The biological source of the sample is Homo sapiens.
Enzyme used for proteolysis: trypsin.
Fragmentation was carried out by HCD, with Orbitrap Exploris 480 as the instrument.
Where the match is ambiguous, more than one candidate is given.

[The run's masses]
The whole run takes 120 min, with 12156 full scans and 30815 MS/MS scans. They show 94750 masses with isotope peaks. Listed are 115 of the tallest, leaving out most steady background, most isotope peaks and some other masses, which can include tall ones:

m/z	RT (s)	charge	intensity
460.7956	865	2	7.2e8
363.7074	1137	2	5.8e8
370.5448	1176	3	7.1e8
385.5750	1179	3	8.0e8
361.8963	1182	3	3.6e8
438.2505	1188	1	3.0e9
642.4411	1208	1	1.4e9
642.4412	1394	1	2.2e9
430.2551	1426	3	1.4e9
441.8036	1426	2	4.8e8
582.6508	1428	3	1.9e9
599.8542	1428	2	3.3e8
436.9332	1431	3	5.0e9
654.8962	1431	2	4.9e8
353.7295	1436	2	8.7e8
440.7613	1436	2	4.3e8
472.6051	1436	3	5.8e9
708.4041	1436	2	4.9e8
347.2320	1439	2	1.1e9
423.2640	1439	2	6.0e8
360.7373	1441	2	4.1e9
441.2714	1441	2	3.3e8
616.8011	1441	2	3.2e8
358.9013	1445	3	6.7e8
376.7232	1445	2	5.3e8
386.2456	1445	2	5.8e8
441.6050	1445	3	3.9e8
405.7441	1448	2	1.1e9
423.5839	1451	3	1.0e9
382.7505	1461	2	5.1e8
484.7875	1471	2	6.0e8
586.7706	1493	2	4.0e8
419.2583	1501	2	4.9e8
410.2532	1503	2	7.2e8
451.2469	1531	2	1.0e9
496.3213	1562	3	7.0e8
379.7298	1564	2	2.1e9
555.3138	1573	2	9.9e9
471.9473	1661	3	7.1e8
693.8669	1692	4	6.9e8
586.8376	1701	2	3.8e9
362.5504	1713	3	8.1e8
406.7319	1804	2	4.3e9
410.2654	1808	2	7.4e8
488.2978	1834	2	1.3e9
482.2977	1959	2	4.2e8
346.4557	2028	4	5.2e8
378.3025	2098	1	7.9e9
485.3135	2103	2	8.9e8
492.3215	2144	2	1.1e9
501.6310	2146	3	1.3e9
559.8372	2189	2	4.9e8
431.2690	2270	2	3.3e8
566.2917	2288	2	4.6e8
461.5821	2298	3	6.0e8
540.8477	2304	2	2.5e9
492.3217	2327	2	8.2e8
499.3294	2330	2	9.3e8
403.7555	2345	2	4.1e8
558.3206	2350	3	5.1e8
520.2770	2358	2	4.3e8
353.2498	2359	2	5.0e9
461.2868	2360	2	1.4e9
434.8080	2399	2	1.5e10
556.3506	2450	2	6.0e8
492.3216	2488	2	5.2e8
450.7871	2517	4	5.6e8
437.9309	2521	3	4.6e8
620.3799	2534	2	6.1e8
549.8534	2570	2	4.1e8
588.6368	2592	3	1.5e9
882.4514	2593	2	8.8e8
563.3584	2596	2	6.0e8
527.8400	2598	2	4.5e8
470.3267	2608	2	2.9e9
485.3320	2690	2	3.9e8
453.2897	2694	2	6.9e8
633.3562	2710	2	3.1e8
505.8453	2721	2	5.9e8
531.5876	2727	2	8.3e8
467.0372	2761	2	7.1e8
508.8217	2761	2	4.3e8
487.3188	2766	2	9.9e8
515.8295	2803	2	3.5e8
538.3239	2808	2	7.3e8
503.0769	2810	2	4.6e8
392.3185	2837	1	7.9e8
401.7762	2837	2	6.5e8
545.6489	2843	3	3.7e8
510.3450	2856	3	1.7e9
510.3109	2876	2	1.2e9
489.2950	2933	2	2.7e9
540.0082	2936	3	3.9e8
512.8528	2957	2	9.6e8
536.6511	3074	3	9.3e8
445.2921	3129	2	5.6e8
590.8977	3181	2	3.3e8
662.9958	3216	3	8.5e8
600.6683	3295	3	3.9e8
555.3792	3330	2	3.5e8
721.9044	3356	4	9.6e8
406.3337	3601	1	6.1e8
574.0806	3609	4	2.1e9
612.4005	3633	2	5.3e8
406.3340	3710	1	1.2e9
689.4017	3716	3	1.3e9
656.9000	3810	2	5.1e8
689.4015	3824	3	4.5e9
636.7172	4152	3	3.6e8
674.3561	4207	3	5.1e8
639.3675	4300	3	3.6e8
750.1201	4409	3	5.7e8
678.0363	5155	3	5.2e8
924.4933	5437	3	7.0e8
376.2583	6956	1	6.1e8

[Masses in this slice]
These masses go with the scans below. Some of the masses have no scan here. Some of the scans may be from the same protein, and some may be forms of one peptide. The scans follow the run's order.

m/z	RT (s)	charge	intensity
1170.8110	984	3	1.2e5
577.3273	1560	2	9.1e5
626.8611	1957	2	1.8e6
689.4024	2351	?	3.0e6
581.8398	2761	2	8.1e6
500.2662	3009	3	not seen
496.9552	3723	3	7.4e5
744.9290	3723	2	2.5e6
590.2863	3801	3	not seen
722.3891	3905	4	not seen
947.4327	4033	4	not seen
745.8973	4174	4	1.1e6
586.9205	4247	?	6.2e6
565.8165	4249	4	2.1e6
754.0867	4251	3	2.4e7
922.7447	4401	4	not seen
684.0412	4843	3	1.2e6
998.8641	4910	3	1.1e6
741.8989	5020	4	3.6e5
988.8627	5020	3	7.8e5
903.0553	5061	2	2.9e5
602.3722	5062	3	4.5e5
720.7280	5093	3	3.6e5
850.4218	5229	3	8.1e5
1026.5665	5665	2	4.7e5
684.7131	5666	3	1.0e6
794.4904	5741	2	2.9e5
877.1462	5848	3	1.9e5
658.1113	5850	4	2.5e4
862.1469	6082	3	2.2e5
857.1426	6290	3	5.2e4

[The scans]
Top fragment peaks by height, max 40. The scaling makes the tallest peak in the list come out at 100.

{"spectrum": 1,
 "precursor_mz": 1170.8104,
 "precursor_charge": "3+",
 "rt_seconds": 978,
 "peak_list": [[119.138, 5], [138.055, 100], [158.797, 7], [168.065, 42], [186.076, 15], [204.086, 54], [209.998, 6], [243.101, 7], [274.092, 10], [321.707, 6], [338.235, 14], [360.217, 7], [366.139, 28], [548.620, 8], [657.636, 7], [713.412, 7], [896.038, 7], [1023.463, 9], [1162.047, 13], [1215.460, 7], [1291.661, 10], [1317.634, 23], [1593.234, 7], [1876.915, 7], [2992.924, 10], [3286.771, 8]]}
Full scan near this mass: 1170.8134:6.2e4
Identified fragments: none
First choice: not identified

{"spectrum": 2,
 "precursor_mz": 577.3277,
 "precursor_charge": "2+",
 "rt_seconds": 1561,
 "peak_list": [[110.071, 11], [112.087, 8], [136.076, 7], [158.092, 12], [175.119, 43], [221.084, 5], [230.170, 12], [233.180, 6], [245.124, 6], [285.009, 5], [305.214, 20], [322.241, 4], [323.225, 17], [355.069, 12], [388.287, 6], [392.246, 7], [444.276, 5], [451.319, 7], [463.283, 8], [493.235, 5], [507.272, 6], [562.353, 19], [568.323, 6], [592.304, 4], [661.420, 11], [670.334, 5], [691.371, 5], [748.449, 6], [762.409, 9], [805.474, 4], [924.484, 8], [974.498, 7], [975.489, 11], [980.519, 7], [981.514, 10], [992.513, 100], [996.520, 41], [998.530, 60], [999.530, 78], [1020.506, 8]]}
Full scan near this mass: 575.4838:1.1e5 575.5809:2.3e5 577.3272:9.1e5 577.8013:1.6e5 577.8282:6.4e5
Identified fragments: y1 175.119, y5 493.235, y6 592.304, y7 691.371, y8 762.409, b1 392.246, b2 463.283, b3 562.353, b4 661.420, b5 748.449, b6 805.474, y1-NH3 158.092, y2-NH3 245.124, p-H2O²⁺ 568.323, imm R-NH3 112.087, tag ion 305.214
First choice: (+304.21)-SAVVSGSSR
Confidence: 99%
Not ruled out: none
From: Keratin, type II cytoskeletal 2 oral (KRT76, Q01546) (or a close relative), a common contaminant

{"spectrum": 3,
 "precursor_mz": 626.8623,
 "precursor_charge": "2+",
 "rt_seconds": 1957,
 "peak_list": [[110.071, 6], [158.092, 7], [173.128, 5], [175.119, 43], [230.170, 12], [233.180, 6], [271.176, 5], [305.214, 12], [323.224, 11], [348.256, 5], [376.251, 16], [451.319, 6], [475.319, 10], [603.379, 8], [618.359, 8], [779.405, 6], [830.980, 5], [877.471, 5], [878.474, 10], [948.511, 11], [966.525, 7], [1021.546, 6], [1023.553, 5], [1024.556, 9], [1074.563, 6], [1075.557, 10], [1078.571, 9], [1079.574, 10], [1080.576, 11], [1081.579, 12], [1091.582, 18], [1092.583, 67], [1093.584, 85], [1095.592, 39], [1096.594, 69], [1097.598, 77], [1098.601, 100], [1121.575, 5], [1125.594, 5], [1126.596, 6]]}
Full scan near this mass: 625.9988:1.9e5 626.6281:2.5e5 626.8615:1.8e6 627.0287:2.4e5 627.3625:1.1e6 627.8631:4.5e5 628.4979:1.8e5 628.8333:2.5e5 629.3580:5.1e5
Identified fragments: y1 175.119, y8 877.471, b1 376.251, b2 475.319, b3 603.379, y1-NH3 158.092, y2-NH3 271.176, a1 348.256, tag ion 305.214
First choice: (+304.21)-AVQSSTSIR
Confidence: 99%
Not ruled out: none
From: Cullin-4A (CUL4A, Q13619)

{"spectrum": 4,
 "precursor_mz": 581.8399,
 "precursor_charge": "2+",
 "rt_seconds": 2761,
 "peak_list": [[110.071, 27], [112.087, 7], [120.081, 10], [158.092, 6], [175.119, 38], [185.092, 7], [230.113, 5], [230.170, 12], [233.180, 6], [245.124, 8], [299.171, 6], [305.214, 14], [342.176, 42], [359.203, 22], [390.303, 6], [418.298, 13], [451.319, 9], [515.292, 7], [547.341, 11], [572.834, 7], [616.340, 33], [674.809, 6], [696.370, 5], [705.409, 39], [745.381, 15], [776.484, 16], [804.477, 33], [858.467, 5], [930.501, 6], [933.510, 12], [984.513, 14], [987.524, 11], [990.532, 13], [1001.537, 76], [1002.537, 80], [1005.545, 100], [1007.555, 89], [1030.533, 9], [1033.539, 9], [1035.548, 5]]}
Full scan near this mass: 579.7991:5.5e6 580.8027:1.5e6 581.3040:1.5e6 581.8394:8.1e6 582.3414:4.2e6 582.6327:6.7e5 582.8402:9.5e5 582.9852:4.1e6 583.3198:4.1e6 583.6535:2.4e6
Identified fragments: y1 175.119, y3 359.203, y5 515.292, y6 616.340, y7 745.381, b1 418.298, b2 547.341, b4 705.409, b5 804.477, y1-NH3 158.092, y2-NH3 245.124, y3-NH3 342.176, a1 390.303, a5 776.484, p-H2O²⁺ 572.834, imm R-NH3 112.087, tag ion 305.214
First choice: (+304.21)-LETGVPSR
Confidence: 99%
Not ruled out: none
From: Immunoglobulin kappa variable 1-33 (IGKV1-33, P01594)

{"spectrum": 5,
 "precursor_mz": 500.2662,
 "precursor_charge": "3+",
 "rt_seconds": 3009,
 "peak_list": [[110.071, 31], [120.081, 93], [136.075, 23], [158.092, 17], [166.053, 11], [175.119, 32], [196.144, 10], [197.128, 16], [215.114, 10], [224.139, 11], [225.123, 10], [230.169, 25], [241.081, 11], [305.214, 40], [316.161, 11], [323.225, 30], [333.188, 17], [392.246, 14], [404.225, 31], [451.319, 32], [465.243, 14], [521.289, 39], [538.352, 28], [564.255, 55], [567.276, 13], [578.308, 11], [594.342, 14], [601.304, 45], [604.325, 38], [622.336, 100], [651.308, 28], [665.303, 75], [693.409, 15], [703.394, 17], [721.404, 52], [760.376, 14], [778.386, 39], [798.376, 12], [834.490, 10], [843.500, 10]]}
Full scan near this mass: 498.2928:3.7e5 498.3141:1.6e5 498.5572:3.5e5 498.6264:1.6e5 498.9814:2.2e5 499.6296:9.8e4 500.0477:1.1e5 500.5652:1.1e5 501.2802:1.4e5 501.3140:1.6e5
Identified fragments: y1 175.119, y3 333.188, y4 404.225, y5 564.255, y6 665.303, y7 778.386, b1 392.246, b2 521.289, b3 622.336, b4 721.404, b5 834.490, y1-NH3 158.092, y2-NH3 215.114, y3-NH3 316.161, y7-H2O 760.376, b3-H2O 604.325, b4-H2O 703.394, a3 594.342, a4 693.409, tag ion 305.214
First choice: (+304.21)-SETVLTC(+57.02)ATGR
Confidence: 99%
Not ruled out: none
From: Integrin alpha-3 (ITGA3, P26006)

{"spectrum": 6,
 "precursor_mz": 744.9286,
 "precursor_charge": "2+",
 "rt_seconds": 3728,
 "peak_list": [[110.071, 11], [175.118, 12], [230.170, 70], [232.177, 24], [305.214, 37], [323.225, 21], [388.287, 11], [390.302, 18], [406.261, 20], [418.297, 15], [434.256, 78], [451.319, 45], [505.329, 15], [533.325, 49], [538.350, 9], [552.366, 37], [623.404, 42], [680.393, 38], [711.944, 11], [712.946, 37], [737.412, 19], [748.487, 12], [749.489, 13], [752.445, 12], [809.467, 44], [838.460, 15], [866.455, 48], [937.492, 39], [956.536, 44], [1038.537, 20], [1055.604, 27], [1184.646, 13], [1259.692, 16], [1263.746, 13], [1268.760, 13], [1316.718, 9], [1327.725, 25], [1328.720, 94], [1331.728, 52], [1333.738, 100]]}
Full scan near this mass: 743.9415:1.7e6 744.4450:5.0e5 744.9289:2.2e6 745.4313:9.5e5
Identified fragments: y1 451.319, y2 552.366, y3 623.404, y4 752.445, y5 809.467, y6 956.536, y7 1055.604, b1 434.256, b2 533.325, b3 680.393, b4 737.412, b5 866.455, b6 937.492, b7 1038.537, a1 406.261, a2 505.329, a5 838.460, tag ion 305.214
First choice: (+304.21)-Q(+0.98)VFGEATK(+304.21)
Confidence: 99%
Not ruled out: none
From: Cathepsin D (CTSD, P07339)

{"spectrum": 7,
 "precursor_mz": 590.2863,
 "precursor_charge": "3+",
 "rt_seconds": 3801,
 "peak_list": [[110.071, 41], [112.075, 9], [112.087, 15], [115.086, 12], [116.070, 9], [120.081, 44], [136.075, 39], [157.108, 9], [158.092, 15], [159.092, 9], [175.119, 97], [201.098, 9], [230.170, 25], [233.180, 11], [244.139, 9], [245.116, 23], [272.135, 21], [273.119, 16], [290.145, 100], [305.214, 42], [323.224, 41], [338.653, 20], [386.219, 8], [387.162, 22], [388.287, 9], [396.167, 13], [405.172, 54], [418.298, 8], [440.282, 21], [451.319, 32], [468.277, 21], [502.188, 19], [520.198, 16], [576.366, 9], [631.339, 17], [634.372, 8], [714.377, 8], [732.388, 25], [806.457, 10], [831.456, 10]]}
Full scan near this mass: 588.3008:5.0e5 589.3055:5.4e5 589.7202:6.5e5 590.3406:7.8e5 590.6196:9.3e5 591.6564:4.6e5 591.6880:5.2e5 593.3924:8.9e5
Identified fragments: y1 175.119, y2 290.145, y3 405.172, y4 520.198, y5²⁺ 338.653, y6²⁺ 396.167, b1 468.277, b2 631.339, b3 732.388, b4 831.456, y1-H2O 157.108, y1-NH3 158.092, y2-H2O 272.135, y2-NH3 273.119, y4-H2O 502.188, y6-H2O²⁺ 387.162, b3-H2O 714.377, a1 440.282, imm R-NH3 112.087, imm F 120.081, imm Y 136.075, tag ion 305.214
First choice: (+304.21)-YYTVFDRDN(+0.98)N(+0.98)R
Confidence: 99%
Not ruled out: none
From: Cathepsin D (CTSD, P07339)

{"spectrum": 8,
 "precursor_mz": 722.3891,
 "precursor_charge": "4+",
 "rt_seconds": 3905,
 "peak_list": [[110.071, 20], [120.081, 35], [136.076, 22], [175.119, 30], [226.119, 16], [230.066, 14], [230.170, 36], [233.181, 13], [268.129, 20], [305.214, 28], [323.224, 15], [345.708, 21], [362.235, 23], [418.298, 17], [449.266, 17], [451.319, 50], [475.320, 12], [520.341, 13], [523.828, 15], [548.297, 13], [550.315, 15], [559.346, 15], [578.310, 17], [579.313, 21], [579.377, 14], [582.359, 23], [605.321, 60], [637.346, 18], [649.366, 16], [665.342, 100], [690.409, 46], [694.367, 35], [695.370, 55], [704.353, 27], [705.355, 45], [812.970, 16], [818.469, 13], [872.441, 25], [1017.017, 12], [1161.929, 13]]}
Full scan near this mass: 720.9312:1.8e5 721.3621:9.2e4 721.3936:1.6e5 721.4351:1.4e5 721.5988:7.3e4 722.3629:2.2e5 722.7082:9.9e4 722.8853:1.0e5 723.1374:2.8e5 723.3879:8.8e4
Identified fragments: none
First choice: unidentified

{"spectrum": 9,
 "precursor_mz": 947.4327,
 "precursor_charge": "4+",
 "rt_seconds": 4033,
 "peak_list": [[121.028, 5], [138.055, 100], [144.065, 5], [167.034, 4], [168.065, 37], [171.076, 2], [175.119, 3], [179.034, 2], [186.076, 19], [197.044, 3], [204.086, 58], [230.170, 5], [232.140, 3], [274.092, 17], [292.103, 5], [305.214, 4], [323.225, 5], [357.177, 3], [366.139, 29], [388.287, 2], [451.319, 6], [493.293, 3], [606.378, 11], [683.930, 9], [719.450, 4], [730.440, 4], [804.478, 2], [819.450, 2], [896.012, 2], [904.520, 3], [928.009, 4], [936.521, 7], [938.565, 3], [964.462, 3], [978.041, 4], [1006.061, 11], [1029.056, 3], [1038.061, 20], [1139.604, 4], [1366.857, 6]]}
Identified fragments: y1 451.319, b2 493.293, b3 606.378, b5 804.478, oxonium HexNAc fragment 138.055, oxonium HexNAc fragment 144.065, oxonium HexNAc-2H2O 168.065, oxonium HexNAc-H2O 186.076, oxonium HexNAc 204.086, oxonium NeuAc-H2O 274.092, oxonium NeuAc 292.103, oxonium HexHexNAc 366.139, Y0²⁺ 936.521, Y1²⁺ 1038.061, Y2²⁺ 1139.604, tag ion 305.214
First choice: (+304.21)-TSIPTINM(+15.99)EN(+1913.68)K(+304.21) isolated at M+1
Confidence: 90%
Not ruled out: none
From: Integrin alpha-3 (ITGA3, P26006)

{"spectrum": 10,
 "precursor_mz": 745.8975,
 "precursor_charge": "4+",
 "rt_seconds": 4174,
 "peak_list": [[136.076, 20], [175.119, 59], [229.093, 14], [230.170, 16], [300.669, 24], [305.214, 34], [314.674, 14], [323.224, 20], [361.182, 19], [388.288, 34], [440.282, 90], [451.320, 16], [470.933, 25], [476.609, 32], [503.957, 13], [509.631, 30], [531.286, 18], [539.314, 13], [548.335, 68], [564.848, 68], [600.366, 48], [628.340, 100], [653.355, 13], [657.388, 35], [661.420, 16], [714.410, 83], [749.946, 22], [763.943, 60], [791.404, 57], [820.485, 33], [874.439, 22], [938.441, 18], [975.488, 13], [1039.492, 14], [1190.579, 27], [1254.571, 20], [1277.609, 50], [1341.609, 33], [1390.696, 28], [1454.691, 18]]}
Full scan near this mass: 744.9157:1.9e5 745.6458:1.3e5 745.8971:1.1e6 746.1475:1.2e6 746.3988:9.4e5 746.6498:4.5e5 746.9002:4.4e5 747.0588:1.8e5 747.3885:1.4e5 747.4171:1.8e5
Identified fragments: y1 175.119, y3 361.182, y5 531.286, y6 628.340, y6²⁺ 314.674, y7 791.404, y8 938.441, y9 1039.492, y12 1254.571, y13 1341.609, y14 1454.691, b4²⁺ 564.848, b5²⁺ 600.366, b6²⁺ 657.388, b7²⁺ 714.410, b8²⁺ 763.943, b9²⁺ 820.485, y8-CH4SO 874.439, y9-CH4SO 975.488, y12-CH4SO 1190.579, y13-CH4SO 1277.609, y14-CH4SO 1390.696, NN internal 229.093, imm Y 136.076, tag ion 305.214
First choice: (+304.21)-K(+304.21)DLYANNVLSGGTTM(+15.99)YPGIADR
Confidence: 99%
Not ruled out: none
From: Actin, aortic smooth muscle (ACTA2, P62736) (or a close relative)

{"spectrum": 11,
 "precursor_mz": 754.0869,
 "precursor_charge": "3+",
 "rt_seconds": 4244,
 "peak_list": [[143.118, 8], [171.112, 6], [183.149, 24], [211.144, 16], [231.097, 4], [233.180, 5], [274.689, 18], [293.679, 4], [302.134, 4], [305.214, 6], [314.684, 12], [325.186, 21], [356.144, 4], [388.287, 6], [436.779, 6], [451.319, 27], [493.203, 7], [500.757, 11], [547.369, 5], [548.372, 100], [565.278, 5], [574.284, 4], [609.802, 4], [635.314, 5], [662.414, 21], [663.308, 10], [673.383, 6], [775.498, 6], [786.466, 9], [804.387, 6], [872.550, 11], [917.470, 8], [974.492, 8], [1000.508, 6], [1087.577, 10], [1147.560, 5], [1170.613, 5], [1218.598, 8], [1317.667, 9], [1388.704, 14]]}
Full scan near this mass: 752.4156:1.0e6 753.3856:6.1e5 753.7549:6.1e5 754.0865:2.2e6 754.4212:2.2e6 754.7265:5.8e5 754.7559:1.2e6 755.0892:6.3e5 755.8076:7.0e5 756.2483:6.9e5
Identified fragments: y1 451.319, y2 548.372, y2²⁺ 274.689, y3 662.414, y4 775.498, y5 872.550, y5²⁺ 436.779, b2 171.112, b6 663.308, b9 974.492, b10 1087.577, b12 1317.667, b13 1388.704, b11-H2O 1170.613, a2 143.118, a6 635.314, PL-CO internal 183.149, PL internal 211.144, TE internal 231.097, TEA internal 302.134, PLN internal 325.186, PEE internal 356.144, PEEH internal 493.203, tag ion 305.214
First choice: VAPEEHPTLLTEAPLNPK(+304.21)
Confidence: 99%
Not ruled out: none
From: Actin, aortic smooth muscle (ACTA2, P62736) (or a close relative)

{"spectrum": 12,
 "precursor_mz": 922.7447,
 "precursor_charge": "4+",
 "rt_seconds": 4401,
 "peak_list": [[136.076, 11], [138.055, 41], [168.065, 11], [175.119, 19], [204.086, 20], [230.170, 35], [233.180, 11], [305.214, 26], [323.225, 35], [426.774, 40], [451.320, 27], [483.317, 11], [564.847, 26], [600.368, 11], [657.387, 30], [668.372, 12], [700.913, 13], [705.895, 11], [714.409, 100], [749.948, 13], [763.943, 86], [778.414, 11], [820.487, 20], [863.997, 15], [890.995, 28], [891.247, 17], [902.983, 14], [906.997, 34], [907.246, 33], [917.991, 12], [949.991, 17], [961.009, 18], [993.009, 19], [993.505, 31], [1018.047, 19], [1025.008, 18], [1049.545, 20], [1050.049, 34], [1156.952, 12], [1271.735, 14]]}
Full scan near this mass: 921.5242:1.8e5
Compared with scan 10, the neutral mass is about 707.39 Da heavier. Shared peaks include scan 10's b4²⁺, b5²⁺, b6²⁺, b7²⁺, b8²⁺ and b9²⁺. Shifted by that mass, divided by the ion's charge: scan 10's y6²⁺ to 668.372 (y9²⁺ here).
Identified fragments: y1 451.320, y9²⁺ 668.372, y16²⁺ 1025.008, b2²⁺ 426.774, b3²⁺ 483.317, b4²⁺ 564.847, b5²⁺ 600.368, b6²⁺ 657.387, b7²⁺ 714.409, b8²⁺ 763.943, b9²⁺ 820.487, b10²⁺ 863.997, y9-CH4SO 1271.735, y16-CH4SO²⁺ 993.009, b7-NH3²⁺ 705.895, imm Y 136.076, tag ion 305.214, y16-CH4SO²⁺+i 993.505
First choice: (+304.21)-K(+304.21)DLYANNVLSGGTTM(+15.99)YPGIADRM(+15.99)QK(+304.21)
Confidence: 90%
Not ruled out: none
From: Actin, aortic smooth muscle (ACTA2, P62736) (or a close relative)

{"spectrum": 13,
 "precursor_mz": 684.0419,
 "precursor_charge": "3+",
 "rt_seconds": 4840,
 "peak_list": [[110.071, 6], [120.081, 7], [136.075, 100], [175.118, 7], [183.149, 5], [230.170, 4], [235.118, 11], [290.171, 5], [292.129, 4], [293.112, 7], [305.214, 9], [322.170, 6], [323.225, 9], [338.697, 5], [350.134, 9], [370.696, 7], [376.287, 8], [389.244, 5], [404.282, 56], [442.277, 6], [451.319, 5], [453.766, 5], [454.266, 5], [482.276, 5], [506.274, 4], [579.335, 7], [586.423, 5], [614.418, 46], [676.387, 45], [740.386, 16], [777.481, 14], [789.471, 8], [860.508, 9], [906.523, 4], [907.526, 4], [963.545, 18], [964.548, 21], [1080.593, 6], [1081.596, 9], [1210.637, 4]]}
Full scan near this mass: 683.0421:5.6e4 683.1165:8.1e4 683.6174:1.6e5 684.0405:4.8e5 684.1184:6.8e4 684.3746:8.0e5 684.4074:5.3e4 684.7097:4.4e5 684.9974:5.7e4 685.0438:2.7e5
Identified fragments: y1 175.118, y4 506.274, y5²⁺ 322.170, y6 740.386, y6²⁺ 370.696, b1 404.282, b3 614.418, b4 777.481, b5 906.523, b6 963.545, y4-CH4SO 442.277, y5-CH4SO 579.335, y5-CH4SO²⁺ 290.171, y6-CH4SO 676.387, y6-CH4SO²⁺ 338.697, y7-CH4SO 789.471, y8-CH4SO 860.508, y10-CH4SO 1080.593, a1 376.287, a3 586.423, PH internal 235.118, GYA internal 292.129, YE internal 293.112, YEG internal 350.134, imm H 110.071, imm Y 136.075, tag ion 305.214, b5+i 907.526, b6+i 964.548
First choice: (+304.21)-VPIYEGYALPHAIM(+15.99)R
Confidence: 99%
Not ruled out: none
From: Actin, aortic smooth muscle (ACTA2, P62736) (or a close relative)

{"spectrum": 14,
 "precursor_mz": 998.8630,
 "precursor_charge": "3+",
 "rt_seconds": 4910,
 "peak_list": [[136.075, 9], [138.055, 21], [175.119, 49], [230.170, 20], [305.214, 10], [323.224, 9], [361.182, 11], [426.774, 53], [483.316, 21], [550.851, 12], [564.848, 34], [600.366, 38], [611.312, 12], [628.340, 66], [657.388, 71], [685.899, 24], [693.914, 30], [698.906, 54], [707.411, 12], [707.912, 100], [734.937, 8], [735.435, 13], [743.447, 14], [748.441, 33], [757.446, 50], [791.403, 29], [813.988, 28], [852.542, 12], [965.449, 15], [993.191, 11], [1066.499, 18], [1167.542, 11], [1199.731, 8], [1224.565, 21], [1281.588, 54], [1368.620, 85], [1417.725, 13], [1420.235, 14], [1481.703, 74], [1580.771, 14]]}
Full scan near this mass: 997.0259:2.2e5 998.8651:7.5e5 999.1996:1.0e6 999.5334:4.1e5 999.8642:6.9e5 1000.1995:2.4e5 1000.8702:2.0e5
Identified fragments: none
First choice: no confident match

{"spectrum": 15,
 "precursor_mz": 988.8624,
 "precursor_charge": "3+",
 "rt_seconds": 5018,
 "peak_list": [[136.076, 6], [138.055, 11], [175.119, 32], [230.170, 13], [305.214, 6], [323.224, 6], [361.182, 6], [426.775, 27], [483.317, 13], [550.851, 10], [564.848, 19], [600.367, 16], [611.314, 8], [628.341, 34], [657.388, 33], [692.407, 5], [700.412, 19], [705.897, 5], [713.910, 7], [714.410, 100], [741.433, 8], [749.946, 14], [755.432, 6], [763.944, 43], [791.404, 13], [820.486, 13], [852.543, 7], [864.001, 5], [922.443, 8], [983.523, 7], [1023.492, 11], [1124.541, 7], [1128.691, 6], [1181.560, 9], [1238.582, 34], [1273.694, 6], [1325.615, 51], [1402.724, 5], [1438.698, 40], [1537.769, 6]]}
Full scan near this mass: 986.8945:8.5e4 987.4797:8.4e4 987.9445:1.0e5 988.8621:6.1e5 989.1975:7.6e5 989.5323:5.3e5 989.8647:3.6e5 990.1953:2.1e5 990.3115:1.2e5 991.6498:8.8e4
Compared with scan 10, this peptide measures about 16.00 Da lighter. Recurring here: that scan's b6²⁺, b7²⁺, b8²⁺, b9²⁺, y1, y3, y6 and y7. Moved by the same mass: scan 10's y8 to 922.443, y9 to 1023.492, y12 to 1238.582, y13 to 1325.615, y14 to 1438.698.
Identified fragments: y1 175.119, y3 361.182, y6 628.341, y7 791.404, y8 922.443, y9 1023.492, y10 1124.541, y11 1181.560, y12 1238.582, y13 1325.615, y14 1438.698, y15 1537.769, b2 852.543, b2²⁺ 426.775, b3²⁺ 483.317, b4 1128.691, b4²⁺ 564.848, b5²⁺ 600.367, b6²⁺ 657.388, b7²⁺ 714.410, b8²⁺ 763.944, b9²⁺ 820.486, b10²⁺ 864.001, y6-NH3 611.314, b7-NH3²⁺ 705.897, b8-NH3²⁺ 755.432, imm Y 136.076, tag ion 305.214
First choice: (+304.21)-K(+304.21)DLYANNVLSGGTTMYPGIADR
Confidence: 99%
Not ruled out: none
From: Actin, aortic smooth muscle (ACTA2, P62736) (or a close relative)

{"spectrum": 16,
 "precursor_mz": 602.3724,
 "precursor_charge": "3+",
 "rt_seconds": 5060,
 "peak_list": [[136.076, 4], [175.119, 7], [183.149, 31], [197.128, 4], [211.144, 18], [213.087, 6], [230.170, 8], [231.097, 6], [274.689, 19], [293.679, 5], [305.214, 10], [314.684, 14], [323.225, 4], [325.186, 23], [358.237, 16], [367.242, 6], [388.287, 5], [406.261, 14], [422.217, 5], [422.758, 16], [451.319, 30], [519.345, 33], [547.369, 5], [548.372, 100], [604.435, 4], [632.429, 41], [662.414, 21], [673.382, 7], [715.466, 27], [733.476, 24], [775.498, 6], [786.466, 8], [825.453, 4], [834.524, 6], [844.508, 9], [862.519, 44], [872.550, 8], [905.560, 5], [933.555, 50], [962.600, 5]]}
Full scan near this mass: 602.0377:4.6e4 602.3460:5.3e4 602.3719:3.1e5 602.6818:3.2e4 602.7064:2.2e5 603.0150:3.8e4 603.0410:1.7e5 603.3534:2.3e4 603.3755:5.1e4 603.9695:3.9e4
Against scan 11, the neutral mass is about 455.14 Da lighter. Shared peaks include that scan's y1, y2, y2²⁺, y3, y4 and y5. Shifted by that mass: scan 11's b9 to 519.345 (b2 here), b10 to 632.429 (b3 here), b12 to 862.519 (b5 here), b13 to 933.555 (b6 here).
Identified fragments: y1 451.319, y2 548.372, y2²⁺ 274.689, y3 662.414, y4 775.498, y5 872.550, b1 406.261, b2 519.345, b3 632.429, b4 733.476, b5 862.519, b6 933.555, b4-H2O 715.466, b5-H2O 844.508, a3 604.435, a5 834.524, a6 905.560, PL-CO internal 183.149, PL internal 211.144, TE-H2O internal 213.087, TE internal 231.097, PLN internal 325.186, tag ion 305.214
First choice: (+304.21)-TLLTEAPLNPK(+304.21)
Confidence: 99%
Not ruled out: none
From: Actin, aortic smooth muscle (ACTA2, P62736) (or a close relative)

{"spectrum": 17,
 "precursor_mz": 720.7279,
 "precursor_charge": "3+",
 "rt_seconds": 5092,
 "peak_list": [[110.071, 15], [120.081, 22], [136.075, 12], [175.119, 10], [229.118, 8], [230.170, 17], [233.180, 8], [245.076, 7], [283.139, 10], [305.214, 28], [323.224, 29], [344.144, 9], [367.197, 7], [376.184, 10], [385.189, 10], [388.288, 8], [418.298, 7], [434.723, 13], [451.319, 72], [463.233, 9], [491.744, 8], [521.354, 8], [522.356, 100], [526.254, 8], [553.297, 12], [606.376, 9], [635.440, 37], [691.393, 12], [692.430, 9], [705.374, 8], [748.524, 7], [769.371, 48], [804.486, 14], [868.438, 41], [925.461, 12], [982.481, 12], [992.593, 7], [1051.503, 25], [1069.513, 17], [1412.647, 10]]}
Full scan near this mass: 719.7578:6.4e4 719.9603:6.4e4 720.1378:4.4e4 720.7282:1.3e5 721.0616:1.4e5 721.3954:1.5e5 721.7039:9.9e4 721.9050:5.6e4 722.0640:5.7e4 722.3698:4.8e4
Identified fragments: y1 451.319, y2 522.356, y3 635.440, y4 748.524, y6 992.593, b2 553.297, b4 769.371, b5 868.438, b6 925.461, b7 982.481, b8 1069.513, b11 1412.647, b4-CH4SO 705.374, b8-H2O 1051.503, EV internal 229.118, ED internal 245.076, VED internal 344.144, tag ion 305.214
First choice: (+304.21)-TM(+15.99)SEVGGSVEDLIAK(+304.21)
Confidence: 99%
Not ruled out: none
From: Cathepsin D (CTSD, P07339)

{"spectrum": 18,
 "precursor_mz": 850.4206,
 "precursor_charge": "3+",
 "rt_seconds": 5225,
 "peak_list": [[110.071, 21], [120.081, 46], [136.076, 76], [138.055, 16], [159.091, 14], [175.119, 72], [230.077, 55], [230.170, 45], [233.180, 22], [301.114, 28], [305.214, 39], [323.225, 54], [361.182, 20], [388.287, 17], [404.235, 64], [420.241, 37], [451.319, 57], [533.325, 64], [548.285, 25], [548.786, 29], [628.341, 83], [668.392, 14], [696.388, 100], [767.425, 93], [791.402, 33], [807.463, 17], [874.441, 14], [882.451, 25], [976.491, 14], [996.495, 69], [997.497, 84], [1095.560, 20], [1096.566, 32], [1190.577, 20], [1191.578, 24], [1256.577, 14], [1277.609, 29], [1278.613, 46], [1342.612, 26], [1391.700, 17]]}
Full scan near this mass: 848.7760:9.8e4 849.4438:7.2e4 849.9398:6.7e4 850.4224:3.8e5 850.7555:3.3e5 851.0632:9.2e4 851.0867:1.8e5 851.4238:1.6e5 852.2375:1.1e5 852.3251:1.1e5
Relative to scan 10, the neutral mass is about 431.32 Da lighter. The peaks in common include that scan's y1, y3, y6 and y7.
Identified fragments: y1 175.119, y3 361.182, y6 628.341, y7 791.402, b1 420.241, b2 533.325, b3 696.388, b4 767.425, b5 882.451, b6 996.495, b7 1095.560, y8-CH4SO 874.441, y12-CH4SO 1190.577, y13-CH4SO 1277.609, b11-H2O 1391.700, a3 668.392, N(+0.98)N internal 230.077, AN(+0.98)N internal 301.114, imm Y 136.076, tag ion 305.214, b6+i 997.497, y12-CH4SO+i 1191.578, y13-CH4SO+i 1278.613
First choice: (+304.21)-DLYAN(+0.98)NVLSGGTTM(+15.99)YPGIADR
Confidence: 95%
Not ruled out: none
From: Actin, aortic smooth muscle (ACTA2, P62736) (or a close relative)

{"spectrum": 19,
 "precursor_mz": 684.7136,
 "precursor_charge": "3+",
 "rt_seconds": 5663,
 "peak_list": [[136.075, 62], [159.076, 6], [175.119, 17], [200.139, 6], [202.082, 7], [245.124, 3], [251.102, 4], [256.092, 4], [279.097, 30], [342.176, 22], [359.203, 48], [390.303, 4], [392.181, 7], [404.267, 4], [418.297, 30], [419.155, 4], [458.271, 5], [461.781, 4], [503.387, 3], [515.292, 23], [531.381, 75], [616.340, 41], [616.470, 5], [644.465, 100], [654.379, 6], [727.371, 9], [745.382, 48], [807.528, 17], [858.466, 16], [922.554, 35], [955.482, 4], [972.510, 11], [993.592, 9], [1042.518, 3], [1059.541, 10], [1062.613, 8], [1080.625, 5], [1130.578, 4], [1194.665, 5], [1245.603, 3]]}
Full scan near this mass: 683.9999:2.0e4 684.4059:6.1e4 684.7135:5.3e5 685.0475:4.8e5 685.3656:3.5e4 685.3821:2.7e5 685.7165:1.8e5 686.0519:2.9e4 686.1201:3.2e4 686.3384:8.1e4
Relative to scan 4, the neutral mass is about 889.45 Da heavier. The peaks in common include scan 4's b1, y1, y3, y5, y6 and y7.
Identified fragments: y1 175.119, y3 359.203, y4 458.271, y5 515.292, y6 616.340, y7 745.382, y8 858.466, y9 972.510, y10 1059.541, y11 1130.578, y12 1245.603, b1 418.297, b2 531.381, b3 644.465, b4 807.528, b5 922.554, b6 993.592, b7 1080.625, b8 1194.665, y2-NH3 245.124, y3-NH3 342.176, y7-H2O 727.371, y9-NH3 955.482, y10-NH3 1042.518, b7-H2O 1062.613, a1 390.303, a2 503.387, a3 616.470, AS internal 159.076, SN internal 202.082, YD-CO internal 251.102, YD internal 279.097, IYD internal 392.181, imm Y 136.075
First choice: (+304.21)-LLIYDASNLETGVPSR
Confidence: 99%
Not ruled out: none
From: Immunoglobulin kappa variable 1-33 (IGKV1-33, P01594)

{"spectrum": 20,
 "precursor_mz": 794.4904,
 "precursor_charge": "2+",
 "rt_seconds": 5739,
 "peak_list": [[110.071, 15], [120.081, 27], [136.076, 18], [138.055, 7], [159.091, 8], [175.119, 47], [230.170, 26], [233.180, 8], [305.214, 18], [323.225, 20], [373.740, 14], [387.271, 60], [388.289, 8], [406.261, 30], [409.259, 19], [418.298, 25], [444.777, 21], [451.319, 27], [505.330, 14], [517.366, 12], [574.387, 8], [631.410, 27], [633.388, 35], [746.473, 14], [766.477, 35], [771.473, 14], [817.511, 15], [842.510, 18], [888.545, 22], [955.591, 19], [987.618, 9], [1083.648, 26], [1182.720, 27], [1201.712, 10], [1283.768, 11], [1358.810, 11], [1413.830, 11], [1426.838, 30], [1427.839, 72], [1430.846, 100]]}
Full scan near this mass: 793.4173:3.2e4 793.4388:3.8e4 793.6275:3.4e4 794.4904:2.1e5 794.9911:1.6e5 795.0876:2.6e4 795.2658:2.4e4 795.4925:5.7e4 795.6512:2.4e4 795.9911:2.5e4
Identified fragments: y1 175.119, y3 387.271, y7 771.473, y8 842.510, y9 955.591, y10 1083.648, y11 1182.720, b1 406.261, b2 505.330, b3 633.388, b4 746.473, b5 817.511, b6 888.545, b7 987.618, b9 1201.712, tag ion 305.214
First choice: (+304.21)-TVQIAAVVDVIR
Confidence: 99%
Not ruled out: none
From: Prolactin-inducible protein (PIP, P12273)

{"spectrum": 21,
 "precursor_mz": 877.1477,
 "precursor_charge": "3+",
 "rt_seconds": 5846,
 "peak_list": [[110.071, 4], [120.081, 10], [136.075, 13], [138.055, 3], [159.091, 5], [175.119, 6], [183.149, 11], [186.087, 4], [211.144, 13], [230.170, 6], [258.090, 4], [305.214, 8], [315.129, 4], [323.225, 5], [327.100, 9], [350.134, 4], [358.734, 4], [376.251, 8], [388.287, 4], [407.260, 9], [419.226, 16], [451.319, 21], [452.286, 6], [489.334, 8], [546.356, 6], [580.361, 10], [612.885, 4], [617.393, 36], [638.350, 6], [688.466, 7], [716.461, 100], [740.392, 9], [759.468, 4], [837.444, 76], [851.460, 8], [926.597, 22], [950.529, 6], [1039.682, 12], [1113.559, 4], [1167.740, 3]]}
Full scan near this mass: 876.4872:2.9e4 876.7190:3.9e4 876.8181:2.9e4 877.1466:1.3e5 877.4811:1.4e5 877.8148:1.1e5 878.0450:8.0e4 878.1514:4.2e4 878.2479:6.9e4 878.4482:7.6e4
Identified fragments: y1 451.319, y2 580.361, y3 740.392, y4 837.444, y4²⁺ 419.226, y5 950.529, y6 1113.559, b1 376.251, b2 489.334, b3 546.356, b4 617.393, b5 716.461, b7 926.597, b8 1039.682, b9 1167.740, a5 688.466, PL-CO internal 183.149, QG internal 186.087, PL internal 211.144, PC(+57.02) internal 258.090, QGE internal 315.129, YM(+31.99) internal 327.100, GEY internal 350.134, PLIQ internal 452.286, PLIQGE internal 638.350, imm Y 136.075, tag ion 305.214
First choice: (+304.21)-AIGAVPLIQGEYM(+31.99)IPC(+57.02)EK(+304.21)
Confidence: 90%
Not ruled out: none
From: Cathepsin D (CTSD, P07339)

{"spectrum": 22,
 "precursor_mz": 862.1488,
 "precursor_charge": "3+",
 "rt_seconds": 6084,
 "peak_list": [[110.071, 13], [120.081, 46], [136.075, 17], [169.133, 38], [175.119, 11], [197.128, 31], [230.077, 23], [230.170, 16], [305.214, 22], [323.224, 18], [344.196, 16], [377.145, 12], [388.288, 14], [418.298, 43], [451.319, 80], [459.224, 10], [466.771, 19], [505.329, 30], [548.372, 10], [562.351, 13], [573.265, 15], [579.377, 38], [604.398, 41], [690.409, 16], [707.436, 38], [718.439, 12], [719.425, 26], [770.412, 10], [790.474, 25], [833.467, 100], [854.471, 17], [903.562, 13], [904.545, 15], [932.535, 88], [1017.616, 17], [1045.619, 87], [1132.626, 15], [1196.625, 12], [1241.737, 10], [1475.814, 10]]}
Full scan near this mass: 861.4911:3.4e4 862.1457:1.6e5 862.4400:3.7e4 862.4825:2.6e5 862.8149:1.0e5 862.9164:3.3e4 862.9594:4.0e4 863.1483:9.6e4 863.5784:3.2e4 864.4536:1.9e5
Identified fragments: y1 451.319, y2 579.377, y3 707.436, y4 854.471, y7 1196.625, y10²⁺ 770.412, b1 418.298, b2 505.329, b3 604.398, b4 718.439, b5 833.467, b6 932.535, b7 1045.619, b9 1241.737, y2-NH3 562.351, y3-NH3 690.409, y4-CH4SO 790.474, y5-CH4SO 903.562, y7-CH4SO 1132.626, y10-CH4SO 1475.814, a6 904.545, PV-CO internal 169.133, PV internal 197.128, NN(+0.98) internal 230.077, PVF internal 344.196, FDN internal 377.145, PVFD internal 459.224, PVFDN internal 573.265, imm F 120.081, tag ion 305.214
First choice: (+304.21)-ISVNN(+0.98)VLPVFDNLM(+15.99)QQK(+304.21)
Confidence: 50%
Not ruled out: (+304.21)-ISVN(+0.98)NVLPVFDNLM(+15.99)QQK(+304.21) 45%
From: Cathepsin D (CTSD, P07339)

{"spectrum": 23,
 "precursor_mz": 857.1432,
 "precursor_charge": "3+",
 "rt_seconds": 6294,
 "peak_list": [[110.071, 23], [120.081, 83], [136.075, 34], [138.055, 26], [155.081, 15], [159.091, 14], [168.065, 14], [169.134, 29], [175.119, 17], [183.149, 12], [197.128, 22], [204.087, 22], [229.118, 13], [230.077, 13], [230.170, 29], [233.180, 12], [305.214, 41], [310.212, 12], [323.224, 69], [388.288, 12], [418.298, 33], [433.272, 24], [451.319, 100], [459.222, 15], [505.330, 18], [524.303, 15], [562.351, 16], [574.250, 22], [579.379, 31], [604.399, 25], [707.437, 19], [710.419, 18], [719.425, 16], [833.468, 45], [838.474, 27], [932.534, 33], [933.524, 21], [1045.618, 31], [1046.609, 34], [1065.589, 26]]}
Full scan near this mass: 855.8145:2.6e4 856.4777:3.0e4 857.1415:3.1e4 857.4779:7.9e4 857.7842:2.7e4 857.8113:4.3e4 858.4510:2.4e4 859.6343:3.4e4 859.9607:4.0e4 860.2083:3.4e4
Identified fragments: y1 451.319, y2 579.379, y3 707.437, y4 838.474, b1 418.298, b2 505.330, b3 604.399, b4 719.425, b5 833.468, b6 932.534, b7 1045.618, y2-NH3 562.351, PV-CO internal 169.134, PV internal 197.128, N(+0.98)L internal 229.118, N(+0.98)N internal 230.077, VLP internal 310.212, PVFD internal 459.222, PVFDN(+0.98) internal 574.250, imm F 120.081, tag ion 305.214
First choice: (+304.21)-ISVN(+0.98)NVLPVFDN(+0.98)LMQQK(+304.21)
Confidence: 85%
Not ruled out: (+304.21)-ISVN(+0.98)NVLPVFDNLMQQK(+304.21) isolated at M+1 5%
From: Cathepsin D (CTSD, P07339)

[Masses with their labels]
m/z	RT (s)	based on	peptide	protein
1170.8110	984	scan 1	no label	-
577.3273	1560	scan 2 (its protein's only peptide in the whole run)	(+304.21)-SAVVSGSSR	KRT76 (or a close relative), a contaminant (rests on one peptide)
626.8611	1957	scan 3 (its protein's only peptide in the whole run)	(+304.21)-AVQSSTSIR	CUL4A (rests on one peptide)
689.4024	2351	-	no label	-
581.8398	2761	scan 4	(+304.21)-LETGVPSR	IGKV1-33
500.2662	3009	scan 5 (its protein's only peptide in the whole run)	(+304.21)-SETVLTC(+57.02)ATGR	ITGA3 (rests on one peptide)
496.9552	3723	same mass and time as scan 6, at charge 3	(+304.21)-Q(+0.98)VFGEATK(+304.21)	CTSD
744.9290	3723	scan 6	(+304.21)-Q(+0.98)VFGEATK(+304.21)	CTSD
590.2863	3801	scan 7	(+304.21)-YYTVFDRDN(+0.98)N(+0.98)R	CTSD
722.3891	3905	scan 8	no label	-
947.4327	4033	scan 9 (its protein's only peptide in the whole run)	(+304.21)-TSIPTINM(+15.99)EN(+1913.68)K(+304.21) isolated at M+1	ITGA3 (rests on one peptide)
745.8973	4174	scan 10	(+304.21)-K(+304.21)DLYANNVLSGGTTM(+15.99)YPGIADR	ACTA2 (or a close relative)
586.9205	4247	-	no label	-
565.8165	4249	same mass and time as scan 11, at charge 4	VAPEEHPTLLTEAPLNPK(+304.21)	ACTA2 (or a close relative)
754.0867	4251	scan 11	VAPEEHPTLLTEAPLNPK(+304.21)	ACTA2 (or a close relative)
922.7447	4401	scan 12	(+304.21)-K(+304.21)DLYANNVLSGGTTM(+15.99)YPGIADRM(+15.99)QK(+304.21)	ACTA2 (or a close relative)
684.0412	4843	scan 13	(+304.21)-VPIYEGYALPHAIM(+15.99)R	ACTA2 (or a close relative)
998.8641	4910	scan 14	no label	-
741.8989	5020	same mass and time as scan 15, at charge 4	(+304.21)-K(+304.21)DLYANNVLSGGTTMYPGIADR	ACTA2 (or a close relative)
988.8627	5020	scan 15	(+304.21)-K(+304.21)DLYANNVLSGGTTMYPGIADR	ACTA2 (or a close relative)
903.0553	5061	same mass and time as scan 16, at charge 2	(+304.21)-TLLTEAPLNPK(+304.21)	ACTA2 (or a close relative)
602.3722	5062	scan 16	(+304.21)-TLLTEAPLNPK(+304.21)	ACTA2 (or a close relative)
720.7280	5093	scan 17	(+304.21)-TM(+15.99)SEVGGSVEDLIAK(+304.21)	CTSD
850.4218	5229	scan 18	(+304.21)-DLYAN(+0.98)NVLSGGTTM(+15.99)YPGIADR	ACTA2 (or a close relative)
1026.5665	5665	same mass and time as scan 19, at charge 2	(+304.21)-LLIYDASNLETGVPSR	IGKV1-33
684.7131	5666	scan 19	(+304.21)-LLIYDASNLETGVPSR	IGKV1-33
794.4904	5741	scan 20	(+304.21)-TVQIAAVVDVIR	PIP
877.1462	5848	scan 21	(+304.21)-AIGAVPLIQGEYM(+31.99)IPC(+57.02)EK(+304.21)	CTSD
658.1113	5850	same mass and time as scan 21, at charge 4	(+304.21)-AIGAVPLIQGEYM(+31.99)IPC(+57.02)EK(+304.21)	CTSD
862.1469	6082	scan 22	(+304.21)-ISVNN(+0.98)VLPVFDNLM(+15.99)QQK(+304.21) (site uncertain)	CTSD
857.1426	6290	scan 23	(+304.21)-ISVN(+0.98)NVLPVFDN(+0.98)LMQQK(+304.21)	CTSD

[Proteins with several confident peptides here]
- Scans 4 and 19: 2 peptides of Immunoglobulin kappa variable 1-33 (IGKV1-33, P01594). These scans cover residues 68-83 of its 117 residues.
- Scans 5 and 9: 2 peptides of Integrin alpha-3 (ITGA3, P26006). These scans cover residues 898-908 and 960-970 of its 1051 residues.
- Scans 6, 7, 17, 21, 22 and 23: 5 peptides of Cathepsin D (CTSD, P07339). These scans cover residues 35-49, 177-184, 206-222, 314-331 and 393-403 of its 412 residues.
- Scans 10, 11, 12, 13, 15, 16 and 18: 6 peptides of Actin, aortic smooth muscle (ACTA2, P62736). These scans cover residues 98-115, 165-179 and 293-317 of its 377 residues. Each could also come from a close relative.